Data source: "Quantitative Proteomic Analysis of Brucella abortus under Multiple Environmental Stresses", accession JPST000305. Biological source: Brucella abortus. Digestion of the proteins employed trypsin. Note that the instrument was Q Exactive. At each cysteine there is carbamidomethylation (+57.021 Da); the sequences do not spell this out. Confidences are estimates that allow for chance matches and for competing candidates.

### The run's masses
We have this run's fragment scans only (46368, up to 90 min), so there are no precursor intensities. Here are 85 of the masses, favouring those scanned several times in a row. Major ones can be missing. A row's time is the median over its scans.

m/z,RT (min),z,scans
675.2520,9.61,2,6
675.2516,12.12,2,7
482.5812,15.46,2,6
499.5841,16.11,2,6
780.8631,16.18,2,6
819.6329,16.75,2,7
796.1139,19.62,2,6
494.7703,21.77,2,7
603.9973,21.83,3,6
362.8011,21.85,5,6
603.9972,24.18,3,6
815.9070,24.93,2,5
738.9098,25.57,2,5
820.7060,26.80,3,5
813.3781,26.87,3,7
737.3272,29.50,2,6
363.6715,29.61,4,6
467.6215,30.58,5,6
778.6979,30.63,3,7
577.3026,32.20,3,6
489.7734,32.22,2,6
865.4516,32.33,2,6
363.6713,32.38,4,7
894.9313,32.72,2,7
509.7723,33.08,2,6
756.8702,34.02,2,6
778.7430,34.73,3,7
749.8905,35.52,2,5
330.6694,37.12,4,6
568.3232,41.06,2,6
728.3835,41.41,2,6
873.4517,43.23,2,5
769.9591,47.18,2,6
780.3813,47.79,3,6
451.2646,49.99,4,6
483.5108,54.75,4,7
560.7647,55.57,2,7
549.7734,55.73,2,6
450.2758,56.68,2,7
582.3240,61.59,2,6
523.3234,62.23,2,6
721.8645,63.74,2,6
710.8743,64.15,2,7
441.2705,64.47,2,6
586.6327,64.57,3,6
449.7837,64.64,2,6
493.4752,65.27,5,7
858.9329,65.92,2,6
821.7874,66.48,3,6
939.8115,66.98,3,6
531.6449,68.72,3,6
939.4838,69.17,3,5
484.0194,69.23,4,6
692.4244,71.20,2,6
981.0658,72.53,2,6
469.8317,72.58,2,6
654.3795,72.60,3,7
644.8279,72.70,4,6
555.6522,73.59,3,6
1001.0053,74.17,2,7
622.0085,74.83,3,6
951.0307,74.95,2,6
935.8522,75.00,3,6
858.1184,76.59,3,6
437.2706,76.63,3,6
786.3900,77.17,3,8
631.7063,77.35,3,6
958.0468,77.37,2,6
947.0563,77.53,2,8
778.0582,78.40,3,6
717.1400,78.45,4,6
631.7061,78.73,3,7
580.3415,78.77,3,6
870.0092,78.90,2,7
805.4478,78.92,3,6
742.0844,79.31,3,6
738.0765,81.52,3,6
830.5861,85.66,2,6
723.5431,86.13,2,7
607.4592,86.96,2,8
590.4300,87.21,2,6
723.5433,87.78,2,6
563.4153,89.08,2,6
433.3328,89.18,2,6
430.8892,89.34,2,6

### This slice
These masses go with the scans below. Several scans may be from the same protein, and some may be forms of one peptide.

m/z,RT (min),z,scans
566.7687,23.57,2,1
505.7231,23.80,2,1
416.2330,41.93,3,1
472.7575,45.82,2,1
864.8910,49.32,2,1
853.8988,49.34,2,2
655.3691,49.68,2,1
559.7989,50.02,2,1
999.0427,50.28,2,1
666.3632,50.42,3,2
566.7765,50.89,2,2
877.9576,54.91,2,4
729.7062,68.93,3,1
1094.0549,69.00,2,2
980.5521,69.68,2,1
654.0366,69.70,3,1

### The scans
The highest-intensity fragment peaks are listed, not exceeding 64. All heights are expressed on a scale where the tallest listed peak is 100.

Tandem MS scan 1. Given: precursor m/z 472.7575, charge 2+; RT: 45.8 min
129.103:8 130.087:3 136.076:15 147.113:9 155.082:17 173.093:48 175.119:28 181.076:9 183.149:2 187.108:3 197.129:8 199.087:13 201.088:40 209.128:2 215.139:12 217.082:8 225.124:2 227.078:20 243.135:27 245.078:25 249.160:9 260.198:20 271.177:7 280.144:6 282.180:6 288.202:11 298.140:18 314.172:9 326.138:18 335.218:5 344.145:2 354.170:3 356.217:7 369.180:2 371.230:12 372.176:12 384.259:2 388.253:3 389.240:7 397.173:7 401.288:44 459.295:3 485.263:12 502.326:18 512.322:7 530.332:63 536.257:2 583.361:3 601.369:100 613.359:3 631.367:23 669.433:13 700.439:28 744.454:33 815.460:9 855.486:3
Peaks accounted for:
- 175.119: y1
- 288.202: y2
- 401.288: y3
- 530.332: y4
- 601.369: y5
- 700.439: y6
- 815.460: y7
- 245.078: b2
- 344.145: b3
- 271.177: y2-NH3
- 384.259: y3-NH3
- 512.322: y4-H2O
- 583.361: y5-H2O
- 326.138: b3-H2O
- 397.173: b4-H2O
- 217.082: a2
- 215.139: int. EL-CO
- 225.124: int. EL-H2O
- 243.135: int. EL
- 356.217: int. ELI
Proposed peptide: EDVAELIR, 0.99
From: Nitroreductase domain-containing protein (BruAb2_0725, Q577Q3)
Likely interfering peptide: AEIEIELK [z=2] - y1 147.113, b2 201.088, y2 260.198, b3 314.172, y3 389.240, y4 502.326, y5 631.367, y6 744.454

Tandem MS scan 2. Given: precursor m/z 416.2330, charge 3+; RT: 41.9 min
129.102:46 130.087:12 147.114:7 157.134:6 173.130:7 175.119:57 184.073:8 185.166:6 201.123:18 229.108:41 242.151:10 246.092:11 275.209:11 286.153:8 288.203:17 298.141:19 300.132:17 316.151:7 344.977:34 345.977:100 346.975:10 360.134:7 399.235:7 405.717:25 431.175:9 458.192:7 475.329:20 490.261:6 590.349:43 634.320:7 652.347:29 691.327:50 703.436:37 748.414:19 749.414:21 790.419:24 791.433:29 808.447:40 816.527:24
Peaks accounted for:
- 147.114: y1
- 275.209: y2
- 475.329: y4
- 590.349: y5
- 703.436: y6
- 816.527: y7
- 246.092: b2
- 360.134: b3
- 431.175: b4
- 129.102: y1-H2O
- 130.087: y1-NH3
- 298.141: int. LDS-H2O
- 300.132: int. NNA
- 316.151: int. LDS
Proposed peptide: MNNALLDSIKK, 0.99
From: Nitroreductase domain-containing protein (BruAb2_0725, Q577Q3)

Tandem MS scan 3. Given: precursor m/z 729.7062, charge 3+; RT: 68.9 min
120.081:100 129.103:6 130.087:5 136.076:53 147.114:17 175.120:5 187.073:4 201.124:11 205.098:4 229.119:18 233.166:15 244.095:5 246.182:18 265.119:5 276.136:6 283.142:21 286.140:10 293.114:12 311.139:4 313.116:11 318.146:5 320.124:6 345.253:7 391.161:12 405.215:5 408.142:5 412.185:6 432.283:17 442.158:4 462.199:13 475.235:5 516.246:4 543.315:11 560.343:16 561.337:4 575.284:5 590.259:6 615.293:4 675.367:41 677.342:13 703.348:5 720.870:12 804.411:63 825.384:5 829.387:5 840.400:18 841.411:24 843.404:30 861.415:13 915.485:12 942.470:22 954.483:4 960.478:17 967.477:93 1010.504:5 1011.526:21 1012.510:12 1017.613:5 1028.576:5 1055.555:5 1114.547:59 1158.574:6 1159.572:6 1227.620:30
Peaks accounted for:
- 147.114: y1
- 246.182: y2
- 345.253: y3
- 432.283: y4
- 560.343: y5
- 675.367: y6
- 804.411: y7
- 967.477: y8
- 1114.547: y9
- 1227.620: y10
- 229.119: b2
- 286.140: b3
- 575.284: b6
- 703.348: b8
- 861.415: b10
- 960.478: b11
- 129.103: y1-H2O
- 130.087: y1-NH3
- 543.315: y5-NH3
- 475.235: y8-H2O++
- 843.404: b10-H2O
- 942.470: b11-H2O
- 1055.555: b12-H2O
- 201.124: a2
- 205.098: int. GF
- 244.095: int. DQ
- 265.119: int. YE-CO
- 276.136: int. GFA
- 283.142: int. FY-CO
- 293.114: int. YE
- 311.139: int. FY
- 320.124: int. DGF
- 391.161: int. DGFA
- 408.142: int. YED
- 120.081: Imm-F
- 136.076: Imm-Y
Proposed peptide: IDGFAAGAGTVLFYEDQSVVK, 0.99
From: Nitroreductase domain-containing protein (BruAb2_0725, Q577Q3)

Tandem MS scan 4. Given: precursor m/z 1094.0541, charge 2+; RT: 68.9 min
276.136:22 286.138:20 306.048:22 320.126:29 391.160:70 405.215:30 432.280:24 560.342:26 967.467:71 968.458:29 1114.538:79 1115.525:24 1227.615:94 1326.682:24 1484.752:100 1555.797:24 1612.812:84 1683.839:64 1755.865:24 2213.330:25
The same neutral mass as scan 3, in a different charge state and at about the same time. The peaks in common include that scan's b3, y4, y5, y8, y9 and y10.
Peaks accounted for:
- 432.280: y4
- 560.342: y5
- 967.467: y8
- 1114.538: y9
- 1227.615: y10
- 1326.682: y11
- 1484.752: y13
- 1555.797: y14
- 1612.812: y15
- 1683.839: y16
- 286.138: b3
- 391.160: int. DGFA
Proposed peptide: IDGFAAGAGTVLFYEDQSVVK, 0.99
From: Nitroreductase domain-containing protein (BruAb2_0725, Q577Q3)

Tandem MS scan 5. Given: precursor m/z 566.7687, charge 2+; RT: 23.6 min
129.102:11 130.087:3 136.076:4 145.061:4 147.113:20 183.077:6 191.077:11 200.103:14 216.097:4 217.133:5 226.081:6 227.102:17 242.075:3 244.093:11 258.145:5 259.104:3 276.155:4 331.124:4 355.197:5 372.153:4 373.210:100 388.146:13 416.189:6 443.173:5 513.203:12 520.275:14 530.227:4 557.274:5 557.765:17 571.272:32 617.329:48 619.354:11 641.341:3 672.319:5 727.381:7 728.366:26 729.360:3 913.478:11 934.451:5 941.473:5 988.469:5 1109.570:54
Peaks accounted for:
- 147.113: y1
- 276.155: y2
- 373.210: y3
- 520.275: y4
- 617.329: y5
- 988.469: y8
- 145.061: b2
- 259.104: b3
- 388.146: b4
- 129.102: y1-H2O
- 130.087: y1-NH3
- 258.145: y2-H2O
- 355.197: y3-H2O
- 727.381: y6-H2O
- 728.366: y6-NH3
- 242.075: b3-NH3
- 557.765: precursor-H2O++
- 216.097: int. NE-CO
- 226.081: int. NE-H2O
- 227.102: int. PE
- 244.093: int. NE
- 331.124: int. SNE
- 372.153: int. NEQ
Proposed peptide: GSNEQPFPEK, 0.99
From: Nitroreductase domain-containing protein (BruAb2_0725, Q577Q3)

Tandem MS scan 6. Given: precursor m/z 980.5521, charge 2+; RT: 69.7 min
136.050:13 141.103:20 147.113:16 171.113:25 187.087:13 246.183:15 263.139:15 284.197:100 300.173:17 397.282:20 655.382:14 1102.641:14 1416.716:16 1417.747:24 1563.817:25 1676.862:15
Peaks accounted for:
- 147.113: y1
- 246.183: y2
- 1563.817: y13
- 171.113: b2
- 284.197: b3
- 397.282: b4
- 300.173: int. LW
Proposed peptide: AVILFGQESDKLWNIVK, 0.90
From: Nitroreductase domain-containing protein (BruAb2_0725, Q577Q3)

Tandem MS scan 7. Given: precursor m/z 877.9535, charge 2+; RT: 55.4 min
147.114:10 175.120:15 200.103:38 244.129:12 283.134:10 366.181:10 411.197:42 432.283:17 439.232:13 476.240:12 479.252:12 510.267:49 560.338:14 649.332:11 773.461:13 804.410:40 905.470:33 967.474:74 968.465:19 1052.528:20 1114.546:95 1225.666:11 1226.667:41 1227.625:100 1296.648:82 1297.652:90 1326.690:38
Relative to scan 4, this peptide measures about 432.20 Da lighter. The peaks in common include scan 4's y4, y5, y8, y9, y10 and y11.
Peaks accounted for:
- 147.114: y1
- 432.283: y4
- 560.338: y5
- 804.410: y7
- 967.474: y8
- 1114.546: y9
- 1227.625: y10
- 1326.690: y11
- 200.103: b3
- 411.197: b6-H2O
- 510.267: b7-H2O
Proposed peptide: AAGAGTVLFYEDQSVVK, 0.99
From: Nitroreductase domain-containing protein (BruAb2_0725, Q577Q3)

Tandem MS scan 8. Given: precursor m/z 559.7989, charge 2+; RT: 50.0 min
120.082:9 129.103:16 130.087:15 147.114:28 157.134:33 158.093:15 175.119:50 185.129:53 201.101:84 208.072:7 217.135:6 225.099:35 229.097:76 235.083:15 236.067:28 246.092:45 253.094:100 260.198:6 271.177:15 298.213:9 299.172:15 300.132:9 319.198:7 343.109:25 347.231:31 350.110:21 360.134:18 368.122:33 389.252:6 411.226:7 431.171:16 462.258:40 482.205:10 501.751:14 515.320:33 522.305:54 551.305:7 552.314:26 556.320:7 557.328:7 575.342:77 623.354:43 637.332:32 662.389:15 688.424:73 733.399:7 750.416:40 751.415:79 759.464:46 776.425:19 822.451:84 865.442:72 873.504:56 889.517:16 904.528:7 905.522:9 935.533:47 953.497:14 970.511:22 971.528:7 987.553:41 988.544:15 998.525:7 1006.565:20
Compared with scan 2, the neutral mass is about 128.09 Da lighter. Recurring here: that scan's b2, b3, b4 and y1. Moved by the same mass: scan 2's y4 to 347.231 (y3 here), y5 to 462.258 (y4 here), y6 to 575.342 (y5 here), y7 to 688.424 (y6 here).
Peaks accounted for:
- 147.114: y1
- 260.198: y2
- 347.231: y3
- 462.258: y4
- 575.342: y5
- 688.424: y6
- 759.464: y7
- 873.504: y8
- 987.553: y9
- 246.092: b2
- 360.134: b3
- 431.171: b4
- 129.103: y1-H2O
- 130.087: y1-NH3
- 557.328: y5-H2O
- 343.109: b3-NH3
- 298.213: int. ALL
- 299.172: int. NAL
- 300.132: int. NNA
Proposed peptide: MNNALLDSIK, 0.99
From: Nitroreductase domain-containing protein (BruAb2_0725, Q577Q3)
Likely interfering peptide: VEINFPVTAK [z=2] - y3 319.198, y5 515.320, y6 662.389, y8 889.517, b9 971.528

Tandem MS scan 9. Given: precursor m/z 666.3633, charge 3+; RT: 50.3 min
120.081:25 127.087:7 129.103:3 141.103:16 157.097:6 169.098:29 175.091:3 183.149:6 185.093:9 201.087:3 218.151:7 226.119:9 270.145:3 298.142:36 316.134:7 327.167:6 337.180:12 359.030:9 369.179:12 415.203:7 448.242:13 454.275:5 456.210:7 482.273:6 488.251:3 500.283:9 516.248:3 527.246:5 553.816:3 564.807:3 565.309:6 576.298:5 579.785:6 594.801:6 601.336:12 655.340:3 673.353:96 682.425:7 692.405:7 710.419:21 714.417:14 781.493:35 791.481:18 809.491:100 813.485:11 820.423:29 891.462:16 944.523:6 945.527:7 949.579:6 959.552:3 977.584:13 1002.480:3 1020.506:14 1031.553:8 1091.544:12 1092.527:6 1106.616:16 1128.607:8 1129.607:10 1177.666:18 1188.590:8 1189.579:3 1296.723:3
Peaks accounted for:
- 218.151: y2
- 448.242: y4
- 576.298: y5
- 673.353: y6
- 337.180: y6++
- 820.423: y7
- 891.462: y8
- 1020.506: y9
- 1091.544: y10
- 1188.590: y11
- 594.801: y11++
- 500.283: b4
- 710.419: b6
- 809.491: b7
- 977.584: b9
- 1106.616: b10
- 553.816: b10++
- 1177.666: b11
- 129.103: y1-H2O
- 655.340: y6-H2O
- 1002.480: y9-H2O
- 482.273: b4-H2O
- 692.405: b6-H2O
- 791.481: b7-H2O
- 682.425: a6
- 781.493: a7
- 141.103: int. PA-CO
- 169.098: int. PA
- 201.087: int. AE
- 226.119: int. PQ
- 298.142: int. PAE
- 327.167: int. PQT
- 369.179: int. PAEA
- 456.210: int. PQTE
- 516.248: int. PAEAF
- 527.246: int. PQTEA
- 120.081: Imm-F
Proposed peptide: ETLRPIVPAEAFPQTEAK, 0.99
From: Nitroreductase domain-containing protein (BruAb2_0725, Q577Q3)

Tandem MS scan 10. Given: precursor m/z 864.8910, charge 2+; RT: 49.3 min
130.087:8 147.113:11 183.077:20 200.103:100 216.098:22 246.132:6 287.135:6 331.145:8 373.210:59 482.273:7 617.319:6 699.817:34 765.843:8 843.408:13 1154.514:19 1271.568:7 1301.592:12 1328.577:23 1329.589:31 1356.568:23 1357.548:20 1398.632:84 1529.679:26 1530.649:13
Peaks accounted for:
- 147.113: y1
- 373.210: y3
- 1154.514: y10
- 1301.592: y11
- 1398.632: y12
- 699.817: y12++
- 1529.679: y13
- 200.103: b2
- 331.145: b3
- 1356.568: b12
- 130.087: y1-NH3
- 183.077: b2-NH3
- 1328.577: a12
- 1329.589: a12 iso1
Proposed peptide: AQMPFGSNEQPFPEK with a sodium ion in place of a proton (+21.982 Da) (unlocalised), 0.90
From: Nitroreductase domain-containing protein (BruAb2_0725, Q577Q3)

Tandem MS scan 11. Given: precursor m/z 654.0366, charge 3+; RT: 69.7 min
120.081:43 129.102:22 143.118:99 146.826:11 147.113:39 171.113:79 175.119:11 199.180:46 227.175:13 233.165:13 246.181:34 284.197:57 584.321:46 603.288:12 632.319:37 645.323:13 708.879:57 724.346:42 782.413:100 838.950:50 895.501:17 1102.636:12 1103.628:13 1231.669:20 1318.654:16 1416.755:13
The same neutral mass as scan 6, at another charge and at about the same time. Shared peaks include that scan's b2, b3, y1 and y2.
Peaks accounted for:
- 147.113: y1
- 246.181: y2
- 1102.636: y9
- 1231.669: y10
- 1416.755: y12
- 708.879: y12++
- 782.413: y13++
- 838.950: y14++
- 895.501: y15++
- 171.113: b2
- 284.197: b3
- 129.102: y1-H2O
- 143.118: a2
- 199.180: int. IL-CO
- 227.175: int. IL
- 120.081: Imm-F
Proposed peptide: AVILFGQESDKLWNIVK, 0.99
From: Nitroreductase domain-containing protein (BruAb2_0725, Q577Q3)

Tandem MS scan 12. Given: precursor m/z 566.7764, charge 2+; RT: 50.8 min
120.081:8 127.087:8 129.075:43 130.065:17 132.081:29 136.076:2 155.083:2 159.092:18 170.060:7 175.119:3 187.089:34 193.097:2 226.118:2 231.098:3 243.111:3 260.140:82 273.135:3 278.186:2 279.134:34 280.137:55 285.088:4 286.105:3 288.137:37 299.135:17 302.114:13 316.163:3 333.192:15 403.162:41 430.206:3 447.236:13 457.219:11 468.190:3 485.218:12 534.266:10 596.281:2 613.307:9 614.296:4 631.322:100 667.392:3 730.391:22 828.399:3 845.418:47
Peaks accounted for:
- 333.192: y2
- 447.236: y3
- 534.266: y4
- 631.322: y5
- 316.163: y5++
- 730.391: y6
- 845.418: y7
- 288.137: b2
- 403.162: b3
- 430.206: y3-NH3
- 613.307: y5-H2O
- 614.296: y5-NH3
- 828.399: y7-NH3
- 260.140: a2
- 299.135: int. PSN
- 302.114: int. WD
- 485.218: int. PSNW
- 159.092: Imm-W
Proposed peptide: TWDVPSNWK, 0.99
From: Nitroreductase domain-containing protein (BruAb2_0725, Q577Q3)

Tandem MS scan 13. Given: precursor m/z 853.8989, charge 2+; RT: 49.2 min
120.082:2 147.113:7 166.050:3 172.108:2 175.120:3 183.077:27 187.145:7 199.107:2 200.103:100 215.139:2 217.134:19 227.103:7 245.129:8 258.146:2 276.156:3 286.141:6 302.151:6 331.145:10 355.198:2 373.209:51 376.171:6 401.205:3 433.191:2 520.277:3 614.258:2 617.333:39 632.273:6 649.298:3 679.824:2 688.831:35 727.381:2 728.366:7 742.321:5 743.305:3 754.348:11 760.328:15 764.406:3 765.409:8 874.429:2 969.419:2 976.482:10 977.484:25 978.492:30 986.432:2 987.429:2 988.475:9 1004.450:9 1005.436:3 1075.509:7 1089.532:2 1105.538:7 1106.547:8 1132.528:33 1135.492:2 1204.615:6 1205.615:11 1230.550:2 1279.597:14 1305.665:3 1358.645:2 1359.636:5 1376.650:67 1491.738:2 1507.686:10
Against scan 10, the neutral mass is about 21.98 Da lighter. Recurring here: that scan's b2, b3, y1 and y3. Moved by the same mass, divided by the ion's charge: scan 10's y10 to 1132.528, y11 to 1279.597, y12 to 1376.650, y12++ to 688.831, y13 to 1507.686.
Peaks accounted for:
- 147.113: y1
- 276.156: y2
- 373.209: y3
- 520.277: y4
- 617.333: y5
- 874.429: y7
- 988.475: y8
- 1075.509: y9
- 1132.528: y10
- 1279.597: y11
- 1376.650: y12
- 688.831: y12++
- 1507.686: y13
- 754.348: y13++
- 200.103: b2
- 331.145: b3
- 258.146: y2-H2O
- 355.198: y3-H2O
- 727.381: y6-H2O
- 728.366: y6-NH3
- 1358.645: y12-H2O
- 1359.636: y12-NH3
- 679.824: y12-H2O++
- 183.077: b2-NH3
- 172.108: a2
- 199.107: int. PE-CO
- 217.134: int. PF-CO
- 227.103: int. PE
- 245.129: int. PF
- 302.151: int. PFG
- 376.171: int. MPF
- 433.191: int. MPFG
- 632.273: int. PFGSNE
- 120.082: Imm-F
Proposed peptide: AQMPFGSNEQPFPEK, 0.99
From: Nitroreductase domain-containing protein (BruAb2_0725, Q577Q3)

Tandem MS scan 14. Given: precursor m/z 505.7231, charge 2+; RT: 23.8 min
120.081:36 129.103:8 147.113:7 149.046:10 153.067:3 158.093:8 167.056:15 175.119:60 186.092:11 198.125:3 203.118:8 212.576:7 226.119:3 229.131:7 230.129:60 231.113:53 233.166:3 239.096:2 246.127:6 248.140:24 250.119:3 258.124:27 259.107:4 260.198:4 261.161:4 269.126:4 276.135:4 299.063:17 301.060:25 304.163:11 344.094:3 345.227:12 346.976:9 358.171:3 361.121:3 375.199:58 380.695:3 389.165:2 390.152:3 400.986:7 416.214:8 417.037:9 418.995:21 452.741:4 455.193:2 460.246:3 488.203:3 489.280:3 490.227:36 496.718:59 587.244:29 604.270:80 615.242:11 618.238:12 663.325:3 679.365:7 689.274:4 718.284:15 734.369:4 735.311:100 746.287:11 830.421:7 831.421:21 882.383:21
Peaks accounted for:
- 175.119: y1
- 304.163: y2
- 375.199: y3
- 490.227: y4
- 604.270: y5
- 735.311: y6
- 882.383: y7
- 276.135: b2
- 158.093: y1-NH3
- 358.171: y3-NH3
- 587.244: y5-NH3
- 718.284: y6-NH3
- 258.124: b2-H2O
- 259.107: b2-NH3
- 389.165: b3-H2O
- 390.152: b3-NH3
- 618.238: b5-H2O
- 689.274: b6-H2O
- 248.140: a2
- 496.718: precursor-H2O++
- 361.121: int. MND
- 120.081: Imm-F
Proposed peptide: QFMNDAER, 0.99
From: Nitroreductase domain-containing protein (BruAb2_0725, Q577Q3)

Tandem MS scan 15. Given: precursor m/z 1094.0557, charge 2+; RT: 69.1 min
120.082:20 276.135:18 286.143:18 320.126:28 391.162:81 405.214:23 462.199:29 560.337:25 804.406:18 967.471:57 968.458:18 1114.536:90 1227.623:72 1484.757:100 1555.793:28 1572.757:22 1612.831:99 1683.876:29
The same neutral mass as scan 3, in a different charge state and at about the same time. Shared peaks include that scan's y5, y7, y8, y9 and y10.
Peaks accounted for:
- 560.337: y5
- 804.406: y7
- 967.471: y8
- 1114.536: y9
- 1227.623: y10
- 1484.757: y13
- 1555.793: y14
- 1612.831: y15
- 276.135: int. GFA
- 391.162: int. DGFA
- 120.082: Imm-F
Proposed peptide: IDGFAAGAGTVLFYEDQSVVK, 0.99
From: Nitroreductase domain-containing protein (BruAb2_0725, Q577Q3)

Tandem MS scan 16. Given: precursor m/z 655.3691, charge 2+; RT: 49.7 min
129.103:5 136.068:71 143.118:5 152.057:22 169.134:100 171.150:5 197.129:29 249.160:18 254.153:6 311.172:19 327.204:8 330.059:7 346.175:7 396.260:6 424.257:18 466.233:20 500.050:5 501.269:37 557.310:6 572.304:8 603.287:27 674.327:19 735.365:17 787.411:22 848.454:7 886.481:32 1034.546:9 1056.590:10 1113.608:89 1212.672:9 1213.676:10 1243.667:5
Peaks accounted for: -
Proposed peptide: none found
Seems to contain ions of: YLSVLYAPQEK [z=2] - y4 501.269, y5 572.304, y6 735.365, y7 848.454, y9 1034.546

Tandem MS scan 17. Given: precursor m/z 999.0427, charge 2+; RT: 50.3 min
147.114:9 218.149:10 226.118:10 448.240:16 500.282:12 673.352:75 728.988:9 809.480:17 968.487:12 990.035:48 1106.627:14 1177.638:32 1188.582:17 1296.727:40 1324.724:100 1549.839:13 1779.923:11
Same neutral mass as scan 9, at another charge and at about the same time. Shared peaks include scan 9's b4, b7, b10, y2, y4, y6 and y11.
Peaks accounted for:
- 147.114: y1
- 218.149: y2
- 448.240: y4
- 673.352: y6
- 1188.582: y11
- 500.282: b4
- 809.480: b7
- 1106.627: b10
- 1177.638: b11
- 1324.724: b12
- 1549.839: b14
- 1779.923: b16
- 1296.727: a12
- 990.035: precursor-H2O++
- 226.118: int. PQ
Proposed peptide: ETLRPIVPAEAFPQTEAK, 0.90
From: Nitroreductase domain-containing protein (BruAb2_0725, Q577Q3)

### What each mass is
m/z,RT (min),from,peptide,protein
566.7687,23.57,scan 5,GSNEQPFPEK,Nitroreductase domain-containing protein (Q577Q3)
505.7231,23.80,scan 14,QFMNDAER,Nitroreductase domain-containing protein (Q577Q3)
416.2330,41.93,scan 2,MNNALLDSIKK,Nitroreductase domain-containing protein (Q577Q3)
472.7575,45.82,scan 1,EDVAELIR,Nitroreductase domain-containing protein (Q577Q3)
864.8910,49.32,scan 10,AQMPFGSNEQPFPEK with a sodium ion in place of a proton (+21.982 Da) (unlocalised),Nitroreductase domain-containing protein (Q577Q3)
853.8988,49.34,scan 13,AQMPFGSNEQPFPEK,Nitroreductase domain-containing protein (Q577Q3)
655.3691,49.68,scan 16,unlabelled,-
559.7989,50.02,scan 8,MNNALLDSIK,Nitroreductase domain-containing protein (Q577Q3)
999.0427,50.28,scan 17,ETLRPIVPAEAFPQTEAK,Nitroreductase domain-containing protein (Q577Q3)
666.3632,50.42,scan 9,ETLRPIVPAEAFPQTEAK,Nitroreductase domain-containing protein (Q577Q3)
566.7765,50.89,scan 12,TWDVPSNWK,Nitroreductase domain-containing protein (Q577Q3)
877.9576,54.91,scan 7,AAGAGTVLFYEDQSVVK,Nitroreductase domain-containing protein (Q577Q3)
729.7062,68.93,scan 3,IDGFAAGAGTVLFYEDQSVVK,Nitroreductase domain-containing protein (Q577Q3)
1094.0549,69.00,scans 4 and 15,IDGFAAGAGTVLFYEDQSVVK,Nitroreductase domain-containing protein (Q577Q3)
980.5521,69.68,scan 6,AVILFGQESDKLWNIVK,Nitroreductase domain-containing protein (Q577Q3)
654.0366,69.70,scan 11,AVILFGQESDKLWNIVK,Nitroreductase domain-containing protein (Q577Q3)

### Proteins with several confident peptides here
- Scans 1, 2, 3, 4, 5, 6, 7, 8, 9, 10, 11, 12, 13, 14, 15 and 17: 11 peptides of Nitroreductase domain-containing protein (BruAb2_0725, Q577Q3). These scans cover residues 1-11, 27-34, 51-106, 161-169 and 172-194 of its 199 residues.